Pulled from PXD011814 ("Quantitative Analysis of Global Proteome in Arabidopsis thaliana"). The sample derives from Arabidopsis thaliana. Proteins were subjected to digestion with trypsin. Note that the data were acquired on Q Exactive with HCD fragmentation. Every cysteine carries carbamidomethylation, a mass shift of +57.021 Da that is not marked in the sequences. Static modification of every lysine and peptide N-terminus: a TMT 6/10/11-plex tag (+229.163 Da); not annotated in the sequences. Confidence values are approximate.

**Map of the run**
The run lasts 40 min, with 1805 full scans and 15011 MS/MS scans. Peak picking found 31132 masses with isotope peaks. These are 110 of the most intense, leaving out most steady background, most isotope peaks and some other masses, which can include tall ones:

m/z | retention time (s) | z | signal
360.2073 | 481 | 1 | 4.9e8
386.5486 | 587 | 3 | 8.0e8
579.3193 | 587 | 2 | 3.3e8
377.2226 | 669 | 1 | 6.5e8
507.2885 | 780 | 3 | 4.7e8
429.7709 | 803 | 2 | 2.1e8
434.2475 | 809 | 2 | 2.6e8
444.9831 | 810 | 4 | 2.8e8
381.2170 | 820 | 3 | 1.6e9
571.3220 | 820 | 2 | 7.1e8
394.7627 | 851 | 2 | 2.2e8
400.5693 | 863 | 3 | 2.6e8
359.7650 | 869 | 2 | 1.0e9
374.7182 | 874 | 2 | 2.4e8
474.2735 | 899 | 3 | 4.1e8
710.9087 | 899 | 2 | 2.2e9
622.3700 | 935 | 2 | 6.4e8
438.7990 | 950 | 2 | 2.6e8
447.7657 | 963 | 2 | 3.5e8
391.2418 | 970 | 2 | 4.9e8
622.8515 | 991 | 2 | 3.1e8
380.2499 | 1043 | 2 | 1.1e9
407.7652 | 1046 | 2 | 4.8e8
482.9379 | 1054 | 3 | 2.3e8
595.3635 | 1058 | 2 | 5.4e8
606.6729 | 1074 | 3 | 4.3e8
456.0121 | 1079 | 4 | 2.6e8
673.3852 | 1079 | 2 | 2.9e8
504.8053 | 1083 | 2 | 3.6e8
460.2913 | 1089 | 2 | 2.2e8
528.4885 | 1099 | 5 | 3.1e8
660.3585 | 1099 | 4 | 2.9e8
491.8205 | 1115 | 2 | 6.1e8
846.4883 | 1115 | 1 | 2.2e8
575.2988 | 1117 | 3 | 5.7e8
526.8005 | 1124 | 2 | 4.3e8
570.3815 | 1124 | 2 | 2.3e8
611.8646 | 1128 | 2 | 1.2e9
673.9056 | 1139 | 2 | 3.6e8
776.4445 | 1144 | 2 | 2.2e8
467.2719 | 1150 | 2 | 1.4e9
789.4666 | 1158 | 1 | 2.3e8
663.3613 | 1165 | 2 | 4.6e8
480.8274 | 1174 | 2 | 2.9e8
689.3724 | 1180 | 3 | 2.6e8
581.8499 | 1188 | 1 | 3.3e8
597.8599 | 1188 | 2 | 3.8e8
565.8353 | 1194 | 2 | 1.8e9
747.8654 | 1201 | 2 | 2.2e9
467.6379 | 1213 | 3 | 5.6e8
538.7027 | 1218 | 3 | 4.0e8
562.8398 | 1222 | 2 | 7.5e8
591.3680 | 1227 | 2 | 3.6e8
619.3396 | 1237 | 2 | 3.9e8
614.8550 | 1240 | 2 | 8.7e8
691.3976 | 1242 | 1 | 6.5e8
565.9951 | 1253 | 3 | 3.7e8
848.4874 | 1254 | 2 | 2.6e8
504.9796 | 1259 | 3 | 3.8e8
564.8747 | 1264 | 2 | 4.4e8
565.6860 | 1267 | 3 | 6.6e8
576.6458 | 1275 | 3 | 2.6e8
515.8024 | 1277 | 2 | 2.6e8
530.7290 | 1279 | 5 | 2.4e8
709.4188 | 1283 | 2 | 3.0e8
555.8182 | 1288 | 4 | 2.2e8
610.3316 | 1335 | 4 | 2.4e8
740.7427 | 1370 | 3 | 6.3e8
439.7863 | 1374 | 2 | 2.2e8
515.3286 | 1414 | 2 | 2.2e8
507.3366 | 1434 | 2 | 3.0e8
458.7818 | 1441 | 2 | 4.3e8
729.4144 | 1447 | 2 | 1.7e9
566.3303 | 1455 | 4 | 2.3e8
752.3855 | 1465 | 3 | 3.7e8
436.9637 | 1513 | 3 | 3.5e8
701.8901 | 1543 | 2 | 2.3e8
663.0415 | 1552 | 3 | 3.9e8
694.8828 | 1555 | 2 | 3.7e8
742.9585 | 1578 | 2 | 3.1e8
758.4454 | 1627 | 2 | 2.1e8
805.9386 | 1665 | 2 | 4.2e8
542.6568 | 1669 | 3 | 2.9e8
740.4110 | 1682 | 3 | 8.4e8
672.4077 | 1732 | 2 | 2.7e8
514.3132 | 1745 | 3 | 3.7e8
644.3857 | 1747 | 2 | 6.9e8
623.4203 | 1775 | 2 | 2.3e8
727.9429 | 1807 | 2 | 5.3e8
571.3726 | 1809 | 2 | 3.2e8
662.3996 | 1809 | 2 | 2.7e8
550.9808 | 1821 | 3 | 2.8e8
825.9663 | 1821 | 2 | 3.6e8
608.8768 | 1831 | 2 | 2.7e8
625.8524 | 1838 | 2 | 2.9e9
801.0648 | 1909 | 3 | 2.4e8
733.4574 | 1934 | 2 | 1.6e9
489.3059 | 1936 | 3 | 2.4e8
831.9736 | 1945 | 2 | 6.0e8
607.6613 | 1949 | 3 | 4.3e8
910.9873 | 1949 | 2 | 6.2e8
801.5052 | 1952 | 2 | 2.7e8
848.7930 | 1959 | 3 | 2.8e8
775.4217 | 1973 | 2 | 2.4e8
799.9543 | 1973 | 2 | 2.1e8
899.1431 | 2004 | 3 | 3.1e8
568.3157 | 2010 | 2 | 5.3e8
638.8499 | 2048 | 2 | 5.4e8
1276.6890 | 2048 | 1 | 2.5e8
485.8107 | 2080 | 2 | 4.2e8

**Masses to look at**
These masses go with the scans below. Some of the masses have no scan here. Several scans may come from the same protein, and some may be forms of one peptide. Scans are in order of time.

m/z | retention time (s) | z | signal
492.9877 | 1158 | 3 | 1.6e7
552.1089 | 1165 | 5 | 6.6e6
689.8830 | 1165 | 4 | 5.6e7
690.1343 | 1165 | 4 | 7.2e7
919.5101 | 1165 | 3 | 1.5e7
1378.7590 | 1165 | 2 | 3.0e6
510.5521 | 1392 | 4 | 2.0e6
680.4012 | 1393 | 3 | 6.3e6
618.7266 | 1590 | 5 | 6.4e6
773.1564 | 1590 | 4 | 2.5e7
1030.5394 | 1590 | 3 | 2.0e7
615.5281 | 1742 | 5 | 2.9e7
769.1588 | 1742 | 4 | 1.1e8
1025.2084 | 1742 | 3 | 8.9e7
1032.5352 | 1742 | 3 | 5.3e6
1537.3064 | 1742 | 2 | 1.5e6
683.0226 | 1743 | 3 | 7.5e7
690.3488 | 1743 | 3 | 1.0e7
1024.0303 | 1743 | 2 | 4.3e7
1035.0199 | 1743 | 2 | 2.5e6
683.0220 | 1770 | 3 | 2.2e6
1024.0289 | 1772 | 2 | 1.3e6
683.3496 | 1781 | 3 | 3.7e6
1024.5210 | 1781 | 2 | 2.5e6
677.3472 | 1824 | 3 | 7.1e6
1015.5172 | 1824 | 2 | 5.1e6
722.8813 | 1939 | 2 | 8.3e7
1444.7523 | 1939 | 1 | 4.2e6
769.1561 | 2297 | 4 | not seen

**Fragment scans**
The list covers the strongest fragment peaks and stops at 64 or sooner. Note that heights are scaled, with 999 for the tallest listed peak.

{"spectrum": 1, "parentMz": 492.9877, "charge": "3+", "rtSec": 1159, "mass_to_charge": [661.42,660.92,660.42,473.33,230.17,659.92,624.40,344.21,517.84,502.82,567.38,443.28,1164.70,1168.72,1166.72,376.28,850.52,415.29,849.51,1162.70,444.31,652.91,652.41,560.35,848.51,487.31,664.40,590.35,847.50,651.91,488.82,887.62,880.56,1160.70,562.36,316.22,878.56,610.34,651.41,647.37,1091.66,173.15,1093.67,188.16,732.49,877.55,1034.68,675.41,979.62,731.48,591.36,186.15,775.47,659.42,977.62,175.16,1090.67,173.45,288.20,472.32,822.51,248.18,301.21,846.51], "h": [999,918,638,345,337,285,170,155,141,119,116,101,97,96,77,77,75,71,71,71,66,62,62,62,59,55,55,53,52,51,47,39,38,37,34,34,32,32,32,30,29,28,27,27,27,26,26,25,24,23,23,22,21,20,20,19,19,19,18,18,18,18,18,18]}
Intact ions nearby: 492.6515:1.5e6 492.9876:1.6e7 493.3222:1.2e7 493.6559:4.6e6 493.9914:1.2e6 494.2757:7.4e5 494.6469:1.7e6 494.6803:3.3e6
Annotated peaks: y1 +K 376.28; y2 +P 473.33; y4²⁺ +GK 444.31; y5 +F 1034.68; y5²⁺ 517.84; y6²⁺ +V 567.38; b1 +N 344.21; b2 +V 443.28; b3 +F 590.35; b4 +G 647.37; b5²⁺ +K 502.82; a1 316.22; a2 415.29; a3 562.36; precursor-NH3³⁺ 487.31; internal VFGK 661.42; whole tag 230.17
Peptide: NVFGKPK
ID confidence: almost certain, 99%
Runners-up: none in contention
Protein: Oxygen-evolving enhancer protein 2-1, chloroplastic (PSBP1, Q42029)

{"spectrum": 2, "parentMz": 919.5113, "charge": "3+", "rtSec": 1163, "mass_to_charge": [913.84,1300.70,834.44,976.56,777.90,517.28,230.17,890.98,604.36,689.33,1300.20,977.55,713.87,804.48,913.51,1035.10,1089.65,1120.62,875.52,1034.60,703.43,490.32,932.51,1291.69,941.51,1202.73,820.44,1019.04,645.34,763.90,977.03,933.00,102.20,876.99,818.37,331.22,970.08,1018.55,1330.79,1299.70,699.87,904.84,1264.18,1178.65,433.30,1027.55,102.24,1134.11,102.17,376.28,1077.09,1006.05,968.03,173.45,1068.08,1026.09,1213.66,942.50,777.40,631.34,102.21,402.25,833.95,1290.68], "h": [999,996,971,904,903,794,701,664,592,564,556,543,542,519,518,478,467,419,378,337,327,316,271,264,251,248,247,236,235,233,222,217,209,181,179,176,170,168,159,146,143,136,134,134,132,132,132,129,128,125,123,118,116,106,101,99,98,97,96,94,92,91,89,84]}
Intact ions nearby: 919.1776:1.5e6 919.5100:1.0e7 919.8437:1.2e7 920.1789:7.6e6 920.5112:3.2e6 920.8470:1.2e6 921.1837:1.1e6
Annotated peaks: y1 +K 376.28; y2 +G 433.30; y3 +G 490.32; y4 +N 604.36; y5 +V 703.43; y6 +T 804.48; y7 +A 875.52; y8 +T 976.56; y9 +I 1089.65; y10 +L 1202.73; y11 +Q 1330.79; y15²⁺ 970.08; y16²⁺ +E 1034.60; y18²⁺ +GD 1120.62; y20²⁺ +AD 1213.66; b1 +T 331.22; b2 +A 402.25; b3 +D 517.28; b5 +GD 689.33; b6 +E 818.37; b9²⁺ +GGK 645.34; b10²⁺ +H 713.87; b11²⁺ +Q 777.90; b12²⁺ +L 834.44; b13²⁺ +I 890.98; b14²⁺ +T 941.51; b15²⁺ +A 977.03; b16²⁺ +T 1027.55; b17²⁺ +V 1077.09; b18²⁺ +N 1134.11; y16-NH3²⁺ 1026.09; b14-NH3²⁺ 933.00; b15-H2O²⁺ 968.03; b16-H2O²⁺ 1018.55; b16-NH3²⁺ 1019.04; b17-H2O²⁺ 1068.08; precursor-H2O³⁺ 913.51; precursor-NH3³⁺ 913.84; whole tag 230.17; y16²⁺ 13C 1035.10
Peptide: TADGDEGGKHQLITATVNGGK
ID confidence: almost certain, 99%
Runners-up: none in contention
Protein: Oxygen-evolving enhancer protein 2-1, chloroplastic (PSBP1, Q42029) (or a close relative)

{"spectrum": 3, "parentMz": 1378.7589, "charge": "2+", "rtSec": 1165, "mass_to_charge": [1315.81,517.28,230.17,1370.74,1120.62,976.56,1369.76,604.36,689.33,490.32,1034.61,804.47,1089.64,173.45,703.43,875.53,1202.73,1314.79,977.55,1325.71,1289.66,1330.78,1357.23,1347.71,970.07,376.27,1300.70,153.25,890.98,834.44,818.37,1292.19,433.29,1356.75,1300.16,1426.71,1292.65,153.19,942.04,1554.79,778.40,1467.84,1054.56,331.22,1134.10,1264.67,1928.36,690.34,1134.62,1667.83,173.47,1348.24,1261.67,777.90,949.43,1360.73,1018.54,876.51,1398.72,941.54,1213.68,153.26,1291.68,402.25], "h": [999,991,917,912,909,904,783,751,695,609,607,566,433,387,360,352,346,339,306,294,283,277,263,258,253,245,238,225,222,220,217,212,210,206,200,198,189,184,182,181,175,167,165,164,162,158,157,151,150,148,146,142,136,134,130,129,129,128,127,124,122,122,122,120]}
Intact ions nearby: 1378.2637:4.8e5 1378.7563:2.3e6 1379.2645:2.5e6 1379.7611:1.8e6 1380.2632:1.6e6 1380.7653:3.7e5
Same neutral mass as scan 2, in a different charge state and at about the same time. Recurring here: scan 2's y6, y8, y9, y10, y11, y15²⁺, y16²⁺ and y18²⁺.
Annotated peaks: y1 +K 376.27; y2 +G 433.29; y3 +G 490.32; y4 +N 604.36; y5 +V 703.43; y6 +T 804.47; y8 +TA 976.56; y9 +I 1089.64; y10 +L 1202.73; y11 +Q 1330.78; y12 +H 1467.84; y15²⁺ +GGK 970.07; y16²⁺ +E 1034.61; y18²⁺ +GD 1120.62; b1 +T 331.22; b2 +A 402.25; b3 +D 517.28; b5 +GD 689.33; b6 +E 818.37; b9 +GGK 1289.66; b11 +HQ 1554.79; b11²⁺ 777.90; b12²⁺ +L 834.44; b13²⁺ +I 890.98; b18²⁺ 1134.10; b16-H2O²⁺ 1018.54; a9 1261.67; precursor-H2O²⁺ 1369.76; whole tag 230.17; b11²⁺ 13C 778.40
Peptide: TADGDEGGKHQLITATVNGGK
ID confidence: almost certain, 99%
Runners-up: none in contention
Protein: Oxygen-evolving enhancer protein 2-1, chloroplastic (PSBP1, Q42029) (or a close relative)

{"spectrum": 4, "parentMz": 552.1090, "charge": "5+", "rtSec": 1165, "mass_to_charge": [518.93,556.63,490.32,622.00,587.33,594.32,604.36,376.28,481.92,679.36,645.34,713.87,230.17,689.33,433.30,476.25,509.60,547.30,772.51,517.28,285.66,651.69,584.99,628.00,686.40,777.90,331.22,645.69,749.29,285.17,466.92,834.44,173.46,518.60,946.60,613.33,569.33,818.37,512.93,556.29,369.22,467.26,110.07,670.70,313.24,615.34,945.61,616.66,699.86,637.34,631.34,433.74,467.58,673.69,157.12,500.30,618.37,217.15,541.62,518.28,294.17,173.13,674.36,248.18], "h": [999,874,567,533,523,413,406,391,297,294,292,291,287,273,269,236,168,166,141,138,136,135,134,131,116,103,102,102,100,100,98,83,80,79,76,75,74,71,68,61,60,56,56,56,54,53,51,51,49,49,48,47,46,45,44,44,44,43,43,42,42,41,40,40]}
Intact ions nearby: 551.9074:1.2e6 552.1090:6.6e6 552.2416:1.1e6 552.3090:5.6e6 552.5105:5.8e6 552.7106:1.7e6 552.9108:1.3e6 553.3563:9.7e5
The same neutral mass as scan 2, in a different charge state and at about the same time. Shared peaks include scan 2's b9²⁺, b10²⁺, b11²⁺, b12²⁺, y1, y2, y3 and y4.
Annotated peaks: y1 +K 376.28; y2 +G 433.30; y2²⁺ 217.15; y3 +G 490.32; y4 +N 604.36; b1 +T 331.22; b3 +AD 517.28; b5 +GD 689.33; b6 +E 818.37; b9²⁺ +GGK 645.34; b10²⁺ +H 713.87; b10³⁺ 476.25; b11²⁺ +Q 777.90; b11³⁺ 518.93; b12²⁺ +L 834.44; b12³⁺ 556.63; b13³⁺ +I 594.32; b14³⁺ +T 628.00; b15³⁺ +A 651.69; y4-NH3 587.33; y4-NH3²⁺ 294.17; y5-NH3 686.40; b4-H2O 556.29; H immonium 110.07; whole tag 230.17
Peptide: TADGDEGGKHQLITATVNGGK
ID confidence: almost certain, 99%
Runners-up: none in contention
Protein: Oxygen-evolving enhancer protein 2-1, chloroplastic (PSBP1, Q42029) (or a close relative)

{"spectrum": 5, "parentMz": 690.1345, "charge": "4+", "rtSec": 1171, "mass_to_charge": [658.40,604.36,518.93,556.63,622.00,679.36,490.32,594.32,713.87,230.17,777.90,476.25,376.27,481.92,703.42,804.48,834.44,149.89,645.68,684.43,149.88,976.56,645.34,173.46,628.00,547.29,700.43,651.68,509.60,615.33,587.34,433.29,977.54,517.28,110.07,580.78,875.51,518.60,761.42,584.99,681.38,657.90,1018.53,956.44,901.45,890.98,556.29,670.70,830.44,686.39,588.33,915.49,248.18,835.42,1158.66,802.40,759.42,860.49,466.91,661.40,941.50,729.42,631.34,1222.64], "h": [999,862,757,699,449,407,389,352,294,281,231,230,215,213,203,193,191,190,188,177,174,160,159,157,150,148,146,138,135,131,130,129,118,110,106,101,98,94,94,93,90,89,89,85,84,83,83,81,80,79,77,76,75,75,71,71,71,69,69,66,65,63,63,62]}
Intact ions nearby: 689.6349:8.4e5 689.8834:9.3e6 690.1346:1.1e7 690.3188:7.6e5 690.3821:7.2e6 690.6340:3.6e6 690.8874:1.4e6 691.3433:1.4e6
Annotated peaks: y1 +K 376.27; y2 +G 433.29; y3 +G 490.32; y4 +N 604.36; y5 +V 703.42; y6 +T 804.48; y7 +A 875.51; y8 +T 976.56; b3 +TAD 517.28; b9²⁺ 645.34; b10²⁺ +H 713.87; b10³⁺ 476.25; b11²⁺ +Q 777.90; b11³⁺ 518.93; b12²⁺ +L 834.44; b12³⁺ 556.63; b13²⁺ +I 890.98; b13³⁺ 594.32; b14²⁺ +T 941.50; b14³⁺ 628.00; b15³⁺ +A 651.68; y4-NH3 587.34; y5-NH3 686.39; b4-H2O 556.29; b16-H2O²⁺ 1018.53; H immonium 110.07; whole tag 230.17
Peptide: TADGDEGGKHQLITATVNGGK at M+1
ID confidence: almost certain, 99%
Runners-up: none in contention
Protein: Oxygen-evolving enhancer protein 2-1, chloroplastic (PSBP1, Q42029) (or a close relative)

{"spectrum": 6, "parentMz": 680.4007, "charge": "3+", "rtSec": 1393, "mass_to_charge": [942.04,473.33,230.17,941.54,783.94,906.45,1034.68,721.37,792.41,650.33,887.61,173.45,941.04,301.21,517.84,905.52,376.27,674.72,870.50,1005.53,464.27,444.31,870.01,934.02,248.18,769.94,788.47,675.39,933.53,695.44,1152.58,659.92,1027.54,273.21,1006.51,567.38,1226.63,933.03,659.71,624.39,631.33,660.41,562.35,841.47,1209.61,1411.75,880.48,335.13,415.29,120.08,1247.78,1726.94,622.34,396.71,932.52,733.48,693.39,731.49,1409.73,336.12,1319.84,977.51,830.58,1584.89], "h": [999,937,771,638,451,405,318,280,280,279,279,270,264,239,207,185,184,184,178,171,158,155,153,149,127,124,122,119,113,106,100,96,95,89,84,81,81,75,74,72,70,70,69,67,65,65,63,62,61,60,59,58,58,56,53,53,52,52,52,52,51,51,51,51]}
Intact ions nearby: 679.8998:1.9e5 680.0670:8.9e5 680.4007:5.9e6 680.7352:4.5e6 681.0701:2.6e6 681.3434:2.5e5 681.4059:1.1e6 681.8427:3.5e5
Against scan 1, this peptide measures about 562.24 Da heavier. The peaks in common include scan 1's y1, y2, y4²⁺, y5, y5²⁺ and y6²⁺. Shifted by that mass, divided by the ion's charge: scan 1's b1 to 906.45 (b7 here), b2 to 1005.53 (b8 here), b3 to 1152.58 (b9 here), b4 to 1209.61 (b10 here), b5²⁺ to 783.94 (b11²⁺ here).
Annotated peaks: y1 +K 376.27; y2 +P 473.33; y3 +K 830.58; y4 +G 887.61; y4²⁺ 444.31; y5 +F 1034.68; y5²⁺ 517.84; y6²⁺ +V 567.38; y7 +N 1247.78; y7²⁺ 624.39; y8²⁺ +A 659.92; y9²⁺ +A 695.44; y11²⁺ +GE 788.47; y12²⁺ +Y 870.01; b1 +A 301.21; b2 +Y 464.27; b4 +GE 650.33; b5 +A 721.37; b6 +A 792.41; b7 +N 906.45; b8 +V 1005.53; b9 +F 1152.58; b10 +G 1209.61; b11²⁺ +K 783.94; a1 273.21; a4 622.34; precursor-NH3³⁺ 674.72; internal GK 415.29; F immonium 120.08; whole tag 230.17
Peptide: AYGEAANVFGKPK
ID confidence: almost certain, 99%
Runners-up: none in contention
Protein: Oxygen-evolving enhancer protein 2-1, chloroplastic (PSBP1, Q42029)

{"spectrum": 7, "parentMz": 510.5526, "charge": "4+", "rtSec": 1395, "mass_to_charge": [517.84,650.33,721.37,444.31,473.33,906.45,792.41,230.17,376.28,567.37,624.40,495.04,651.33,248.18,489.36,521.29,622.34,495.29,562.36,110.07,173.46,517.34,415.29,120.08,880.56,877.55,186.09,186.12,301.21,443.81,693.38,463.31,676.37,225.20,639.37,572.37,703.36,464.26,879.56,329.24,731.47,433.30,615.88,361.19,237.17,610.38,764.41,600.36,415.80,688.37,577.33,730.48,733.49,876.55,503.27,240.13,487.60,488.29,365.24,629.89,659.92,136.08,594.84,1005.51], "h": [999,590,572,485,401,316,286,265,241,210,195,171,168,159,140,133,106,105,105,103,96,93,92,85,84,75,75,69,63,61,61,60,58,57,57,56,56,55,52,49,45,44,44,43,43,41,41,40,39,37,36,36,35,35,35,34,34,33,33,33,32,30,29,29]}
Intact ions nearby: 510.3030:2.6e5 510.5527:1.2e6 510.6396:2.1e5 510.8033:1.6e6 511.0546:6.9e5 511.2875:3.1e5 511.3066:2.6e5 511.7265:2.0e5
Same neutral mass as scan 6, at another charge and at about the same time. Shared peaks include scan 6's b8, y1, y2, y4²⁺, y5²⁺, y6²⁺, y7²⁺ and y8²⁺.
Annotated peaks: y1 +K 376.28; y2 +P 473.33; y2²⁺ 237.17; y3²⁺ +K 415.80; y4²⁺ +G 444.31; y5²⁺ +F 517.84; y6²⁺ +V 567.37; y7²⁺ +N 624.40; y8²⁺ +A 659.92; b1 +A 301.21; b3 +YG 521.29; b4 +E 650.33; b5 +A 721.37; b6 +A 792.41; b7 +N 906.45; b8 +V 1005.51; y7-NH3²⁺ 615.88; b5-H2O 703.36; a4 622.34; a5 693.38; a6 764.41; internal AN 186.09; internal NVF 361.19; internal GK 415.29; internal FGK 562.36; F immonium 120.08; Y immonium 136.08; whole tag 230.17
Peptide: AYGEAANVFGKPK
ID confidence: almost certain, 99%
Runners-up: none in contention
Protein: Oxygen-evolving enhancer protein 2-1, chloroplastic (PSBP1, Q42029)

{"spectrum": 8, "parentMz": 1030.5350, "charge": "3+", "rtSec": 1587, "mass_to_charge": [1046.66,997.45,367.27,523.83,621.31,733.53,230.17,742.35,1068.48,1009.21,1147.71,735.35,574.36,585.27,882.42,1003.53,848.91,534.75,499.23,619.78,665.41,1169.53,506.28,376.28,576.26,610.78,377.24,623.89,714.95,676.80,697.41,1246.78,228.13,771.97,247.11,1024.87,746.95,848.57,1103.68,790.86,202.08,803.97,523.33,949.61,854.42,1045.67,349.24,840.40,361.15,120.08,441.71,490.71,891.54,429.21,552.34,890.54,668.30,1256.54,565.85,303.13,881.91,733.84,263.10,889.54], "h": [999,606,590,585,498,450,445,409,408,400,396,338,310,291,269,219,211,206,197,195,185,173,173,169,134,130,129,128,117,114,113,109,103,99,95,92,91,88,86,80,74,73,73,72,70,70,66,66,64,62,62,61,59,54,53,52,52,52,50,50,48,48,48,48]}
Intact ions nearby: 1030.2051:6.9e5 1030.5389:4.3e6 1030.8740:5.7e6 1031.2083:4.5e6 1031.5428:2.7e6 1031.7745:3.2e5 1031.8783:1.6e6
Annotated peaks: y1 +K 376.28; y2 +K 733.53; y2²⁺ 367.27; y3 +D 848.57; y4 +T 949.61; y5 +P 1046.66; y5²⁺ 523.83; y6 +T 1147.71; y6²⁺ 574.36; y7 +V 1246.78; y7²⁺ 623.89; y8²⁺ +M(ox) 697.41; y9²⁺ +V 746.95; y10²⁺ +N 803.97; b1 +F 377.24; b2 +E 506.28; b3 +D 621.31; b4 +N 735.35; b5 +F 882.42; b6 +D 997.45; b7 +A 1068.48; b8 +T 1169.53; y6-NH3²⁺ 565.85; y8-CH4SO²⁺ 665.41; y9-CH4SO²⁺ 714.95; y10-CH4SO²⁺ 771.97; a1 349.24; a5 854.42; precursor-CH4SO³⁺ 1009.21; precursor-NH3³⁺ 1024.87; internal SN 202.08; internal NL 228.13; internal VM(ox) 247.11; internal FD 263.10; internal TSN 303.13; internal NVM(ox) 361.15; internal SNLN 429.21; F immonium 120.08; whole tag 230.17
Peptide: FEDNFDATSNLNVM(ox)VTPTDKK
ID confidence: almost certain, 99%
Runners-up: none in contention
Protein: Oxygen-evolving enhancer protein 2-1, chloroplastic (PSBP1, Q42029)

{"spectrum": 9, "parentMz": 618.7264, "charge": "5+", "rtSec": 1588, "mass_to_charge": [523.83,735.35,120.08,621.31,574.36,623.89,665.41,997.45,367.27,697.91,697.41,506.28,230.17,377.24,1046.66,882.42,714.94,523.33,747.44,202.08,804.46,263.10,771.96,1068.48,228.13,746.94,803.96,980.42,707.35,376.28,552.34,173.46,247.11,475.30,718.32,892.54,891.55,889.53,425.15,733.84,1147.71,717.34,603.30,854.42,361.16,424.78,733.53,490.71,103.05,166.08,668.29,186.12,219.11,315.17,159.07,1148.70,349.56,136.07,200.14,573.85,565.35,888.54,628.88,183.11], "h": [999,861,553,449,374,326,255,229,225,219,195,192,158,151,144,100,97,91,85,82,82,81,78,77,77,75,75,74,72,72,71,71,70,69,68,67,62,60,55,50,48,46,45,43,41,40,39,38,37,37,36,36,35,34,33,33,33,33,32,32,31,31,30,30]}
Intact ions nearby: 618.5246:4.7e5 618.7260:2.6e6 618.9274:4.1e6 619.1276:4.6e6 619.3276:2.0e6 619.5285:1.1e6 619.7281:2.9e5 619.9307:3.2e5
The same neutral mass as scan 8, in a different charge state and at about the same time. Recurring here: that scan's y5, y5²⁺, y6, y6²⁺, y7²⁺, y8²⁺, y9²⁺ and y10²⁺.
Annotated peaks: y1 +K 376.28; y2 +K 733.53; y2²⁺ 367.27; y3²⁺ +D 424.78; y4²⁺ +T 475.30; y5 +P 1046.66; y5²⁺ 523.83; y5³⁺ 349.56; y6 +T 1147.71; y6²⁺ 574.36; y7²⁺ +V 623.89; y8²⁺ +M(ox) 697.41; y9²⁺ +V 746.94; y10²⁺ +N 803.96; b1 +F 377.24; b2 +E 506.28; b3 +D 621.31; b4 +N 735.35; b5 +F 882.42; b6 +D 997.45; b7 +A 1068.48; y6-H2O²⁺ 565.35; y8-CH4SO²⁺ 665.41; y9-CH4SO²⁺ 714.94; y10-CH4SO²⁺ 771.96; b3-H2O 603.30; b4-H2O 717.34; b4-NH3 718.32; b6-NH3 980.42; a4 707.35; a5 854.42; internal NL-CO 200.14; internal SN 202.08; internal VM(ox)-CO 219.11; internal NL 228.13; internal VM(ox) 247.11; internal FD 263.10; internal SNL 315.17; internal NVM(ox) 361.16; F immonium 120.08; whole tag 230.17; y8²⁺ 13C 697.91; y9²⁺ 13C 747.44; y10²⁺ 13C 804.46
Peptide: FEDNFDATSNLNVM(ox)VTPTDKK
ID confidence: almost certain, 99%
Runners-up: none in contention
Protein: Oxygen-evolving enhancer protein 2-1, chloroplastic (PSBP1, Q42029)

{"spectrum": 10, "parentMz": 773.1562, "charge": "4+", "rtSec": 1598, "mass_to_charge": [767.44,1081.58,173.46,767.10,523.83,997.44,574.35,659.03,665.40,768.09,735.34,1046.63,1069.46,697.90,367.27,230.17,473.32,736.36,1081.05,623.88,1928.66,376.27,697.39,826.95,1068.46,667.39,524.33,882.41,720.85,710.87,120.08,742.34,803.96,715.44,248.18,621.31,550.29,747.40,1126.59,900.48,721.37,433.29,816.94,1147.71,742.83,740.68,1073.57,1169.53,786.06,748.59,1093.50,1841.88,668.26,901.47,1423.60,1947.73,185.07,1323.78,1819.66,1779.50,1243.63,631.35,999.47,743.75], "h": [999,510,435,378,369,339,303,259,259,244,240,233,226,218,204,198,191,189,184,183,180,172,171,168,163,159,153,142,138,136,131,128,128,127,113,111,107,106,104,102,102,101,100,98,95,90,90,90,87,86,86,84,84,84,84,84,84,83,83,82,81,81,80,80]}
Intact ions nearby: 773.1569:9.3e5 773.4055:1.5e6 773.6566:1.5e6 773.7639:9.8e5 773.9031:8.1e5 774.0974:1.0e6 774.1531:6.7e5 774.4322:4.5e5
The same neutral mass as scan 9, at another charge and at about the same time. Recurring here: scan 9's b7, y1, y2²⁺, y5²⁺, y6, y6²⁺, y7²⁺ and y10²⁺.
Annotated peaks: y1 +K 376.27; y2²⁺ +K 367.27; y5²⁺ +PTD 523.83; y6 +T 1147.71; y6²⁺ 574.35; y7²⁺ +V 623.88; y8²⁺ +M(ox) 697.39; y10²⁺ +NV 803.96; b3 +FED 621.31; b4 +N 735.34; b5 +F 882.41; b6 +D 997.44; b7 +A 1068.46; b8 +T 1169.53; y8-CH4SO²⁺ 665.40; F immonium 120.08; whole tag 230.17
Peptide: FEDNFDATSNLNVM(ox)VTPTDKK
ID confidence: almost certain, 99%
Runners-up: none in contention
Protein: Oxygen-evolving enhancer protein 2-1, chloroplastic (PSBP1, Q42029)

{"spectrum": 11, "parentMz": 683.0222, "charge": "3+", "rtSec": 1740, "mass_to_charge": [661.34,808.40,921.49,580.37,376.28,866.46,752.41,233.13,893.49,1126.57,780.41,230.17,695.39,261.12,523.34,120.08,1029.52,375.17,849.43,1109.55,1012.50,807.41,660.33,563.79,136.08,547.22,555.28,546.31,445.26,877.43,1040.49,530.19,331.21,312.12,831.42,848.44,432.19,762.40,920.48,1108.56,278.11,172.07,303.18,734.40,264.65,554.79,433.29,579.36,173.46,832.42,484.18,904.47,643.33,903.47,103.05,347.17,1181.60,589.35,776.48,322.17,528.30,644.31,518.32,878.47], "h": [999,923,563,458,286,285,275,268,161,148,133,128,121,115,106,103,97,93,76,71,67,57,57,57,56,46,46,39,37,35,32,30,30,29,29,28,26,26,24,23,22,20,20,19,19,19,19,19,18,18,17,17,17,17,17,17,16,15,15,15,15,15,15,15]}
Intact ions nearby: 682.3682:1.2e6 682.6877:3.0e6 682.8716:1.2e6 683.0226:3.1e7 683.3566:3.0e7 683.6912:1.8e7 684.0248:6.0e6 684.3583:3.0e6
Annotated peaks: y1 +K 376.28; y2 +F 523.34; y3 +G 580.37; y4 +D 695.39; y5 +G 752.41; y6 +N 866.46; y7 +Y 1029.52; y8 +P 1126.57; y8²⁺ 563.79; b1 +T 331.21; b2 +N 445.26; b3 +T 546.31; b4 +D 661.34; b5 +F 808.40; b6 +L 921.49; b8 +PY 1181.60; y5-H2O 734.40; y6-H2O 848.44; y6-NH3 849.43; y7-NH3 1012.50; y8-H2O 1108.56; y8-NH3 1109.55; y8-H2O²⁺ 554.79; y8-NH3²⁺ 555.28; b3-H2O 528.30; b4-H2O 643.33; b4-NH3 644.31; b6-H2O 903.47; b6-NH3 904.47; a3 518.32; a5 780.41; a6 893.49; internal NG 172.07; internal PY-CO 233.13; internal PY 261.12; internal YN 278.11; internal PYN 375.17; internal PYNG 432.19; internal PYNGD 547.22; F immonium 120.08; Y immonium 136.08; whole tag 230.17
Peptide: TNTDFLPYNGDGFK
ID confidence: almost certain, 99%
Runners-up: none in contention
Protein: Oxygen-evolving enhancer protein 2-1, chloroplastic (PSBP1, Q42029)

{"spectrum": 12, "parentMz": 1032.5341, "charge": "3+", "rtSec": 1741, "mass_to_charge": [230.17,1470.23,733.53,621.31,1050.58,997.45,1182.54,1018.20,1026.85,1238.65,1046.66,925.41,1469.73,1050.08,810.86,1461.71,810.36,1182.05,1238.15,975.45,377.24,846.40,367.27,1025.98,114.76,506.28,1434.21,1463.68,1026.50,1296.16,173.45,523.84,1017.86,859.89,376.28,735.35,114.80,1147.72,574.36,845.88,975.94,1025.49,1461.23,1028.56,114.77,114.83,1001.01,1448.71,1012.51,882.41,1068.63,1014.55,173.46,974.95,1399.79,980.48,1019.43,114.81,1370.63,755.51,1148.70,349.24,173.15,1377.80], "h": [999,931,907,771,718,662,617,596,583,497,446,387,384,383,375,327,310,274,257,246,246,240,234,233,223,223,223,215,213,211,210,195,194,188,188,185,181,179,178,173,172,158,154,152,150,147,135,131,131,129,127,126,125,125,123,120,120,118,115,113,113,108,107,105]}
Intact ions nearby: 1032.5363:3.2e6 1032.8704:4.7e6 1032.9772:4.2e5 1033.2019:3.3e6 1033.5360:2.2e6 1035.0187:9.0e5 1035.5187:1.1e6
Annotated peaks: nothing assigned
Peptide: no peptide assigned

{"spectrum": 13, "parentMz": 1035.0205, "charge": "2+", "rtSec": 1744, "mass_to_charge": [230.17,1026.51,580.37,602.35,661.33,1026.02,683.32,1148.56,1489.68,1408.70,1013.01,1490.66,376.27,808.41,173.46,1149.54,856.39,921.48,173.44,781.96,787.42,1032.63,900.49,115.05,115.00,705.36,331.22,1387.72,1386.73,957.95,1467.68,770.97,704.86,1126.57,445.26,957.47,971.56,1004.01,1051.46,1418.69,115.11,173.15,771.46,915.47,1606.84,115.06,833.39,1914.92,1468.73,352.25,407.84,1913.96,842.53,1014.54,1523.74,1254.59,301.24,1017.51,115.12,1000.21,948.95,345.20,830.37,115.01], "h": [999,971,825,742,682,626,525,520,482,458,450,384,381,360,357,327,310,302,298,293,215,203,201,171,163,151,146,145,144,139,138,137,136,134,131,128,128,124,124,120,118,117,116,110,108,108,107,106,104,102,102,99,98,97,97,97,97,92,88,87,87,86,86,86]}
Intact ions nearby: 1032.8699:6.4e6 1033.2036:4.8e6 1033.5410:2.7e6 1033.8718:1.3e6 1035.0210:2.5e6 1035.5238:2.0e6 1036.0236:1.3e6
Compared with scan 11, this peptide measures about 21.98 Da heavier. The peaks in common include scan 11's b1, b2, b4, b5, b6, y1 and y3. Moved by the same mass: scan 11's y8 to 1148.56.
Annotated peaks: y1 +K 376.27; y3 +GF 580.37; y8 1148.56; y10 +FL 1408.70; y10²⁺ 704.86; y11 +D 1523.74; b1 +T 331.22; b2 +N 445.26; b4 +TD 661.33; b5 +F 808.41; b6 +L 921.48; b11 1489.68; precursor-H2O²⁺ 1026.02; precursor-NH3²⁺ 1026.51; whole tag 230.17; y10²⁺ 13C 705.36
Peptide: TNTDFLPYNGDGFK with a sodium ion in place of a proton (+21.982 Da); the site is not settled
ID confidence: highly likely, 90%
Runners-up: none in contention
Protein: Oxygen-evolving enhancer protein 2-1, chloroplastic (PSBP1, Q42029)

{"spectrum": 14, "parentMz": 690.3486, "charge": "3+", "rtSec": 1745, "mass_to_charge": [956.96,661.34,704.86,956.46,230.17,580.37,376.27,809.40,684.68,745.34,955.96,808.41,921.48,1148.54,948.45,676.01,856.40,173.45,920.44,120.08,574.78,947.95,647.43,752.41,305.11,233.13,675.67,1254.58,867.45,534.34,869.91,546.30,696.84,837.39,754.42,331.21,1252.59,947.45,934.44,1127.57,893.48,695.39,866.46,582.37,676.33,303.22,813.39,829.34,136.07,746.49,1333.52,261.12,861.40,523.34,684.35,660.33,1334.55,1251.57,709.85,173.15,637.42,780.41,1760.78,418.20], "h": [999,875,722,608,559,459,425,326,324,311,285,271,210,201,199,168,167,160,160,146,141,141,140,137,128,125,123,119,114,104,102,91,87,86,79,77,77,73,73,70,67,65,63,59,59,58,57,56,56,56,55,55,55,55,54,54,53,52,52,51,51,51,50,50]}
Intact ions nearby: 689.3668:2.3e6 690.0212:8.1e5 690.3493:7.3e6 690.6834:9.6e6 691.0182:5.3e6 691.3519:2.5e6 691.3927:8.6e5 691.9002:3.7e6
The same neutral mass and time as scan 13, whose b4, b5, b6, y3, y8 and y10²⁺ recur. So this is probably the same peptide, though this scan can't settle it alone.
Annotated peaks: nothing assigned
Peptide: unidentified

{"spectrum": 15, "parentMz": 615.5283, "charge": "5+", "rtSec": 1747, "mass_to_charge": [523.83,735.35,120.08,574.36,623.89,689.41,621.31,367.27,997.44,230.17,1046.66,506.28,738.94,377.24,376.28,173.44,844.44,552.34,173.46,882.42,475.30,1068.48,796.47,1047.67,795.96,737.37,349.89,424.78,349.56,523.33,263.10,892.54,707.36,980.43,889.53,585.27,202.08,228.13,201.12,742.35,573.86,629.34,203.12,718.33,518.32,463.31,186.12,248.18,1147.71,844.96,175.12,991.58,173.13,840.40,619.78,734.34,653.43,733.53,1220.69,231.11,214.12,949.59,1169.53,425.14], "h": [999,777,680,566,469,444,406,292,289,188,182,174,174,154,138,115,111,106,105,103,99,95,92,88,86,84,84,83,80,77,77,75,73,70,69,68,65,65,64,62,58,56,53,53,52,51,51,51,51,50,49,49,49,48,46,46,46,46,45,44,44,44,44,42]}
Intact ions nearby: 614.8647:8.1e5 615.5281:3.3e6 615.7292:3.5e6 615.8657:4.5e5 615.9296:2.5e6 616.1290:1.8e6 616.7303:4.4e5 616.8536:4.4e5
Compared with scan 8, this peptide measures about 15.98 Da lighter. Shared peaks include that scan's y1, y2, y2²⁺, y5, y5²⁺, y6, y6²⁺ and y7²⁺. Shifted by that mass, divided by the ion's charge: that scan's y8²⁺ to 689.41, y9²⁺ to 738.94, y10²⁺ to 795.96.
Annotated peaks: y1 +K 376.28; y2 +K 733.53; y2²⁺ 367.27; y3²⁺ +D 424.78; y4²⁺ +T 475.30; y5 +P 1046.66; y5²⁺ 523.83; y5³⁺ 349.56; y6 +T 1147.71; y6²⁺ 574.36; y7²⁺ +V 623.89; y8²⁺ +M 689.41; y9²⁺ +V 738.94; y10²⁺ +N 795.96; b1 +F 377.24; b2 +E 506.28; b3 +D 621.31; b4 +N 735.35; b5 +F 882.42; b6 +D 997.44; b7 +A 1068.48; b8 +T 1169.53; b4-NH3 718.33; a4 707.36; internal VT-CO 173.13; internal NV-CO 186.12; internal VT 201.12; internal SN 202.08; internal VM-CO 203.12; internal NV 214.12; internal NL 228.13; internal VM 231.11; internal FD 263.10; F immonium 120.08; whole tag 230.17; y5³⁺ 13C 349.89; y10²⁺ 13C 796.47
Peptide: FEDNFDATSNLNVMVTPTDKK
ID confidence: almost certain, 99%
Runners-up: none in contention
Protein: Oxygen-evolving enhancer protein 2-1, chloroplastic (PSBP1, Q42029)

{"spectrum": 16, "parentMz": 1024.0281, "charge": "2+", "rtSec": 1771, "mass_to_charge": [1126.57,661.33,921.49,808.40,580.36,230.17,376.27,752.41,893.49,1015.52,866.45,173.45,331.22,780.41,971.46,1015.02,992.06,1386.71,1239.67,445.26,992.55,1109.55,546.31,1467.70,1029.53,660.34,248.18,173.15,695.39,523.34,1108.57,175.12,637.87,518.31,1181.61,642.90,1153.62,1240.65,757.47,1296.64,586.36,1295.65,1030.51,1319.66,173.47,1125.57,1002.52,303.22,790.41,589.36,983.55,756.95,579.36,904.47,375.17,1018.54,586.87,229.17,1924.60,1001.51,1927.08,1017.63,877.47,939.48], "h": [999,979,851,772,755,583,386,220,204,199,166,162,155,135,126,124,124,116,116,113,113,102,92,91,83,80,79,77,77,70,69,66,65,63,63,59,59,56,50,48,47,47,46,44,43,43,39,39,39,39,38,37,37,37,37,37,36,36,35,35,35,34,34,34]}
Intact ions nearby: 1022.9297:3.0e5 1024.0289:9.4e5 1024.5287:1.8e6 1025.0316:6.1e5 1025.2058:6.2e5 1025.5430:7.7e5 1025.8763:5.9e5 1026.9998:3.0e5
The same neutral mass as scan 11, in a different charge state. Shared peaks include that scan's y1, y2, y3, y4, y5, y6, y7 and y8.
Annotated peaks: y1 +K 376.27; y2 +F 523.34; y3 +G 580.36; y4 +D 695.39; y5 +G 752.41; y6 +N 866.45; y7 +Y 1029.53; y8 +P 1126.57; y9 +L 1239.67; y10 +F 1386.71; b1 +T 331.22; b2 +N 445.26; b3 +T 546.31; b4 +D 661.33; b5 +F 808.40; b6 +L 921.49; b7 +P 1018.54; b8 +Y 1181.61; b9 +N 1295.65; b11 +GD 1467.70; y8-H2O 1108.57; y8-NH3 1109.55; b6-NH3 904.47; b7-NH3 1001.51; a1 303.22; a3 518.31; a5 780.41; a6 893.49; precursor-H2O²⁺ 1015.02; precursor-NH3²⁺ 1015.52; internal PYN 375.17; whole tag 230.17; b7-NH3 13C 1002.52
Peptide: TNTDFLPYNGDGFK
ID confidence: almost certain, 99%
Runners-up: none in contention
Protein: Oxygen-evolving enhancer protein 2-1, chloroplastic (PSBP1, Q42029)

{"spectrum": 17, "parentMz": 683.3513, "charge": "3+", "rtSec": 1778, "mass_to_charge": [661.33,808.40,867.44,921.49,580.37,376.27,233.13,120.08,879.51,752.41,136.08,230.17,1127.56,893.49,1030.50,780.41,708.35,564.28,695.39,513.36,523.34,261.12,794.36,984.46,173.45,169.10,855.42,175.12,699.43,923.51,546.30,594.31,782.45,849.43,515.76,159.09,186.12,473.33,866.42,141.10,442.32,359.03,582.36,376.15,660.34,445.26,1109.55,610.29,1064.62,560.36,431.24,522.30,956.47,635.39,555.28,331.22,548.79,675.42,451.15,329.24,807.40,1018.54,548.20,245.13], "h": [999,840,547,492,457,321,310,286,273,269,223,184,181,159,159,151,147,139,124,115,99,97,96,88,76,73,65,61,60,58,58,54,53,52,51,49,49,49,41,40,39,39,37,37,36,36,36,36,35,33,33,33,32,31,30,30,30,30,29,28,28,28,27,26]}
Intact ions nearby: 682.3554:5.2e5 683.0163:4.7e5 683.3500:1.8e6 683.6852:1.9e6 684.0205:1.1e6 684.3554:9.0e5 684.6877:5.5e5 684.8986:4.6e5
Compared with scan 11, the neutral mass is about 0.99 Da heavier. The peaks in common include scan 11's b4, b5, b6, y1, y2, y3, y4 and y5. Shifted by that mass, divided by the ion's charge: scan 11's y6 to 867.44, y7 to 1030.50, y8 to 1127.56, y8²⁺ to 564.28.
Annotated peaks: y1 +K 376.27; y2 +F 523.34; y3 +G 580.37; y4 +D 695.39; y5 +G 752.41; y6 +N(deam) 867.44; y7 +Y 1030.50; y7²⁺ 515.76; y8 +P 1127.56; y8²⁺ 564.28; b1 +T 331.22; b2 +N 445.26; b3 +T 546.30; b4 +D 661.33; b5 +F 808.40; b6 +L 921.49; b7 +P 1018.54; y6-H2O 849.43; y8-H2O 1109.55; y8-H2O²⁺ 555.28; a5 780.41; a6 893.49; internal PY-CO 233.13; internal PY 261.12; internal PYN(deam) 376.15; internal YN(deam)GD 451.15; internal PYN(deam)GD 548.20; F immonium 120.08; Y immonium 136.08; whole tag 230.17
Peptide: TNTDFLPYN(deam)GDGFK
ID confidence: almost certain, 99%
Runners-up: none in contention
Protein: Oxygen-evolving enhancer protein 2-1, chloroplastic (PSBP1, Q42029)

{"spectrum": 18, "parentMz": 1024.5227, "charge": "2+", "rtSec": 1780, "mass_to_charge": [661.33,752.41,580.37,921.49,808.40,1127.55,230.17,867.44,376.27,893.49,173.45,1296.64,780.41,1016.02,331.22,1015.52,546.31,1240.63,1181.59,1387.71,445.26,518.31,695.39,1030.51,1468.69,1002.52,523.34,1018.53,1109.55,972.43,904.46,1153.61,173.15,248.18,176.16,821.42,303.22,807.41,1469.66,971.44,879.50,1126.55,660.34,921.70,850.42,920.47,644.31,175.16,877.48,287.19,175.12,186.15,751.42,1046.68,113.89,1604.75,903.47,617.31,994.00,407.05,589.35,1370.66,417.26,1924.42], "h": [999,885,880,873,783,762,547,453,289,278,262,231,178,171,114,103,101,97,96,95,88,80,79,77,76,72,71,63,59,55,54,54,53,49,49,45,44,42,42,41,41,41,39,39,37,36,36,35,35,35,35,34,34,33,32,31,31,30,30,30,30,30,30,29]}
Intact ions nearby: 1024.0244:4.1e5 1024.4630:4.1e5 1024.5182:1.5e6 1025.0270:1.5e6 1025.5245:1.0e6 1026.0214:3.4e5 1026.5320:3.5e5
The same neutral mass as scan 17, in a different charge state and at about the same time. The peaks in common include that scan's y1, y2, y3, y4, y5, y6, y7 and y8.
Annotated peaks: y1 +K 376.27; y2 +F 523.34; y3 +G 580.37; y4 +D 695.39; y5 +G 752.41; y6 +N(deam) 867.44; y7 +Y 1030.51; y8 +P 1127.55; y9 +L 1240.63; y10 +F 1387.71; b1 +T 331.22; b2 +N 445.26; b3 +T 546.31; b4 +D 661.33; b5 +F 808.40; b6 +L 921.49; b7 +P 1018.53; b8 +Y 1181.59; b9 +N(deam) 1296.64; b11 +GD 1468.69; y6-NH3 850.42; y8-H2O 1109.55; b4-NH3 644.31; b6-NH3 904.46; a1 303.22; a2 417.26; a3 518.31; a5 780.41; a6 893.49; a8 1153.61; precursor-H2O²⁺ 1015.52; precursor-NH3²⁺ 1016.02; whole tag 230.17
Peptide: TNTDFLPYN(deam)GDGFK
ID confidence: almost certain, 99%
Runners-up: none in contention
Protein: Oxygen-evolving enhancer protein 2-1, chloroplastic (PSBP1, Q42029)

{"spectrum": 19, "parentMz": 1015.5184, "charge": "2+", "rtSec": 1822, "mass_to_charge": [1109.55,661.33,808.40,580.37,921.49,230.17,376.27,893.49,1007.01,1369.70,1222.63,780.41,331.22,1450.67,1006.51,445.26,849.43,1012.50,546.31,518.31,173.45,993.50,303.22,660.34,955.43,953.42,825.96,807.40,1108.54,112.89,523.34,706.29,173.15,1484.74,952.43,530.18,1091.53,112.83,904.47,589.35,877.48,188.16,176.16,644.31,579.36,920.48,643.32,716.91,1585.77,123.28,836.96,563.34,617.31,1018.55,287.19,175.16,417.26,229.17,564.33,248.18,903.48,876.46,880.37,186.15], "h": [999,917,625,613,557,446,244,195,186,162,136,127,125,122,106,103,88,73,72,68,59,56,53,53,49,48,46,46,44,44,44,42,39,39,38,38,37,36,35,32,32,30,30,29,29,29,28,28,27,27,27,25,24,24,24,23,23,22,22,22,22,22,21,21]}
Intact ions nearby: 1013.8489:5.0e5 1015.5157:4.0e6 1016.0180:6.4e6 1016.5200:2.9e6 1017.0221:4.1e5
Compared with scan 16, this peptide measures about 17.02 Da lighter. The peaks in common include scan 16's b3, b4, b5, b6, b7, y1, y2 and y3. Shifted by that mass: scan 16's b11 to 1450.67, y6 to 849.43, y7 to 1012.50, y8 to 1109.55, y9 to 1222.63.
Annotated peaks: y1 +K 376.27; y2 +F 523.34; y3 +G 580.37; y6 +N(-nh3)GD 849.43; y7 +Y 1012.50; y8 +P 1109.55; y9 +L 1222.63; y10 +F 1369.70; y11 +D 1484.74; y12 +T 1585.77; b1 +T 331.22; b2 +N 445.26; b3 +T 546.31; b4 +D 661.33; b5 +F 808.40; b6 +L 921.49; b7 +P 1018.55; b11 1450.67; y3-NH3 563.34; y8-H2O 1091.53; b4-H2O 643.32; b4-NH3 644.31; b6-H2O 903.48; b6-NH3 904.47; a1 303.22; a2 417.26; a3 518.31; a5 780.41; a6 893.49; precursor-H2O²⁺ 1006.51; precursor-NH3²⁺ 1007.01; internal PYN(-nh3)GD 530.18; whole tag 230.17
Peptide: TNTDFLPYN(-nh3)GDGFK
ID confidence: more likely than not, 70%
Runners-up: none in contention
Protein: Oxygen-evolving enhancer protein 2-1, chloroplastic (PSBP1, Q42029), if the peptide is right

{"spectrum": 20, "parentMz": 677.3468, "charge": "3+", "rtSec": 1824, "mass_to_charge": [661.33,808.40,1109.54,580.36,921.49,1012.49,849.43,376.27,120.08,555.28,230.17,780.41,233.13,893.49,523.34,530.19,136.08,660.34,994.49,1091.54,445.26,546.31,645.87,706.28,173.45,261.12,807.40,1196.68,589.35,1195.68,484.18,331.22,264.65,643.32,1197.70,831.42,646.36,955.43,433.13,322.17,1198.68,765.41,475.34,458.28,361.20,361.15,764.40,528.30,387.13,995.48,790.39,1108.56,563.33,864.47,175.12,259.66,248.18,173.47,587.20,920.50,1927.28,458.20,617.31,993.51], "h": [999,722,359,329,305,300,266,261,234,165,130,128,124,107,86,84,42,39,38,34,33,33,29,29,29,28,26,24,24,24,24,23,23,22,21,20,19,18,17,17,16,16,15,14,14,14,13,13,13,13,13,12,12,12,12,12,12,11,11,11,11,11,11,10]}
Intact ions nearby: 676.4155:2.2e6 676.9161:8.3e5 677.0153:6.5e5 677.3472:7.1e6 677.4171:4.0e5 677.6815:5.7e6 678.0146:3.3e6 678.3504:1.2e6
Compared with scan 16, the neutral mass is about 17.02 Da lighter. The peaks in common include scan 16's b2, b3, b4, b5, b6, y1, y2 and y3. Shifted by that mass: scan 16's y6 to 849.43, y7 to 1012.49, y8 to 1109.54.
Annotated peaks: y1 +K 376.27; y2 +F 523.34; y3 +G 580.36; y6 +N(-nh3)GD 849.43; y7 +Y 1012.49; y8 +P 1109.54; y8²⁺ 555.28; b1 +T 331.22; b2 +N 445.26; b3 +T 546.31; b4 +D 661.33; b5 +F 808.40; b6 +L 921.49; y6-H2O 831.42; y7-H2O 994.49; y8-H2O 1091.54; b3-H2O 528.30; b4-H2O 643.32; b5-H2O 790.39; a5 780.41; a6 893.49; internal PY-CO 233.13; internal PY 261.12; internal YN(-nh3)GD 433.13; internal PYN(-nh3)GD 530.19; F immonium 120.08; Y immonium 136.08; whole tag 230.17
Peptide: TNTDFLPYN(-nh3)GDGFK
ID confidence: more likely than not, 70%
Runners-up: none in contention
Protein: Oxygen-evolving enhancer protein 2-1, chloroplastic (PSBP1, Q42029), if the peptide is right

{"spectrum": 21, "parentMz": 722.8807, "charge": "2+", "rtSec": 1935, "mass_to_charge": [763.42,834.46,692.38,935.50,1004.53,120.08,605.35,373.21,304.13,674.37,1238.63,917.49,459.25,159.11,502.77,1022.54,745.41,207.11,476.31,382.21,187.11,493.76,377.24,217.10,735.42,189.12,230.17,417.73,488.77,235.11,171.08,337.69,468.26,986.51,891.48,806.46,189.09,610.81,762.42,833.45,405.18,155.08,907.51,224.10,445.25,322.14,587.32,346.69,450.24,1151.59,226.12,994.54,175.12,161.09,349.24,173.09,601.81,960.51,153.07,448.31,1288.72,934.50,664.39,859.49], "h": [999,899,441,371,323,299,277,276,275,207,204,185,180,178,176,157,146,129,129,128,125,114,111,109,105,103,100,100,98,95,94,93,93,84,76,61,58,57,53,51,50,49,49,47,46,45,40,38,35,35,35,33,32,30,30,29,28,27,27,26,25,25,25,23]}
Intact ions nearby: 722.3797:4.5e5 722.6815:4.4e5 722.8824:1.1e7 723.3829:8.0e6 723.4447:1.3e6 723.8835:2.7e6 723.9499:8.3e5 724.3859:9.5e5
Annotated peaks: y2 +VA 189.12; b1 +F 377.24; b2 +V 476.31; b3 +E 605.35; b4 +S 692.38; b5 +A 763.42; b6 +A 834.46; b7 +T 935.50; b8 +S 1022.54; b4-H2O 674.37; b5-H2O 745.41; b7-H2O 917.49; b8-H2O 1004.53; b9-H2O 1151.59; b10-H2O 1238.63; a1 349.24; a2 448.31; a4 664.39; a5 735.42; a6 806.46; a7 907.51; a8 994.54; internal AT-H2O 155.08; internal SV-CO 159.11; internal TS-CO 161.09; internal TS-H2O 171.08; internal AT 173.09; internal SV 187.11; internal TS 189.09; internal SF-CO 207.11; internal SF-H2O 217.10; internal SF 235.11; internal SFS-H2O 304.13; internal SFS 322.14; F immonium 120.08; whole tag 230.17
Peptide: FVESAATSFSVA
ID confidence: almost certain, 99%
Runners-up: none in contention
Protein: Oxygen-evolving enhancer protein 2-1, chloroplastic (PSBP1, Q42029)

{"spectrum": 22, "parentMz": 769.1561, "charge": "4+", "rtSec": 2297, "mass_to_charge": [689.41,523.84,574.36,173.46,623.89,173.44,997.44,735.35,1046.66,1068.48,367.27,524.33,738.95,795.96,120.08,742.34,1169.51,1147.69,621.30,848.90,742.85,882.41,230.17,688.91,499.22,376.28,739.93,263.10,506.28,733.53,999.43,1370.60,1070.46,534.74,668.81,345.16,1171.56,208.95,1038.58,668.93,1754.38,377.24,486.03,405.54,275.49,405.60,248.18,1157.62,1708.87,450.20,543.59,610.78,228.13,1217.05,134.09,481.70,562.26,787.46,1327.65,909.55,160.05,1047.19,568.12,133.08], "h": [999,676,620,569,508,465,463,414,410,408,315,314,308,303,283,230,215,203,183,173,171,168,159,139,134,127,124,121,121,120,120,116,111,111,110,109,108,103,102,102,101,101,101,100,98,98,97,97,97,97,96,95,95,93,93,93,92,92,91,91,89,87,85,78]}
Same neutral mass as scan 15, at another charge, but 9 min later. Recurring here: scan 15's y5, y5²⁺, y6, y6²⁺, y7²⁺, y8²⁺, y9²⁺ and y10²⁺.
Annotated peaks: y1 +K 376.28; y2 +K 733.53; y2²⁺ 367.27; y5 +PTD 1046.66; y5²⁺ 523.84; y6 +T 1147.69; y6²⁺ 574.36; y7²⁺ +V 623.89; y8²⁺ +M 689.41; y9²⁺ +V 738.95; y10²⁺ +N 795.96; b1 +F 377.24; b2 +E 506.28; b3 +D 621.30; b4 +N 735.35; b5 +F 882.41; b6 +D 997.44; b7 +A 1068.48; b8 +T 1169.51; b10 +SN 1370.60; y10-NH3²⁺ 787.46; internal NL 228.13; internal FD 263.10; internal NVM 345.16; F immonium 120.08; whole tag 230.17
Peptide: FEDNFDATSNLNVMVTPTDKK
ID confidence: almost certain, 99%
Runners-up: none in contention
Protein: Oxygen-evolving enhancer protein 2-1, chloroplastic (PSBP1, Q42029)

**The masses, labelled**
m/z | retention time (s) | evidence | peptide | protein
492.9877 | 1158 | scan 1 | NVFGKPK | PSBP1
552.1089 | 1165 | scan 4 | TADGDEGGKHQLITATVNGGK | PSBP1 (or a close relative)
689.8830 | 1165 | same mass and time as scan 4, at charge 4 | TADGDEGGKHQLITATVNGGK | PSBP1 (or a close relative)
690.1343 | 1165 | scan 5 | TADGDEGGKHQLITATVNGGK at M+1 | PSBP1 (or a close relative)
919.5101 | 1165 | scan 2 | TADGDEGGKHQLITATVNGGK | PSBP1 (or a close relative)
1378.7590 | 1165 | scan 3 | TADGDEGGKHQLITATVNGGK | PSBP1 (or a close relative)
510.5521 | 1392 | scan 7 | AYGEAANVFGKPK | PSBP1
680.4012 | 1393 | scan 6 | AYGEAANVFGKPK | PSBP1
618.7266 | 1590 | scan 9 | FEDNFDATSNLNVM(ox)VTPTDKK | PSBP1
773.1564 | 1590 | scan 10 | FEDNFDATSNLNVM(ox)VTPTDKK | PSBP1
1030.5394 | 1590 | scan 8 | FEDNFDATSNLNVM(ox)VTPTDKK | PSBP1
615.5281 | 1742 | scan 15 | FEDNFDATSNLNVMVTPTDKK | PSBP1
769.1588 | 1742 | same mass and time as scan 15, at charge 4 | FEDNFDATSNLNVMVTPTDKK | PSBP1
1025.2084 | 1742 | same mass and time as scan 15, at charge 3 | FEDNFDATSNLNVMVTPTDKK | PSBP1
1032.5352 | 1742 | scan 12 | no label | -
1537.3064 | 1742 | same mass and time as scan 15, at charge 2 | FEDNFDATSNLNVMVTPTDKK | PSBP1
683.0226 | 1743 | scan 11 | TNTDFLPYNGDGFK | PSBP1
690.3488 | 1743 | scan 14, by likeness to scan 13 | TNTDFLPYNGDGFK with a sodium ion in place of a proton (+21.982 Da) (unlocalised) | PSBP1
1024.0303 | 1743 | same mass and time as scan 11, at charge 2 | TNTDFLPYNGDGFK | PSBP1
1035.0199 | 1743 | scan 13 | TNTDFLPYNGDGFK and a sodium ion in place of a proton (+21.982 Da), position not fixed by the fragments | PSBP1
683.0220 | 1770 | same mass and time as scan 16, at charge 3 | TNTDFLPYNGDGFK | PSBP1
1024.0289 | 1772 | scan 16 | TNTDFLPYNGDGFK | PSBP1
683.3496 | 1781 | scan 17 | TNTDFLPYN(deam)GDGFK | PSBP1
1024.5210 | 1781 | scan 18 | TNTDFLPYN(deam)GDGFK | PSBP1
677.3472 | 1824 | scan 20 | TNTDFLPYN(-nh3)GDGFK (uncertain) | PSBP1, if the peptide is right
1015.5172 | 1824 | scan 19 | TNTDFLPYN(-nh3)GDGFK (uncertain) | PSBP1, if the peptide is right
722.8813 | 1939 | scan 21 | FVESAATSFSVA | PSBP1
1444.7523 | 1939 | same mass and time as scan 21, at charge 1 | FVESAATSFSVA | PSBP1
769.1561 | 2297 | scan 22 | FEDNFDATSNLNVMVTPTDKK | PSBP1

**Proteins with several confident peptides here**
- Scans 1, 2, 3, 4, 5, 6, 7, 8, 9, 10, 11, 13, 15, 16, 17, 18, 21 and 22: 6 peptides of Oxygen-evolving enhancer protein 2-1, chloroplastic (PSBP1, Q42029). These scans cover residues 78-104, 126-146, 212-232 and 252-263 of its 263 residues. 1 of the peptides could also come from a close relative. Scans 19 and 20 may belong here too.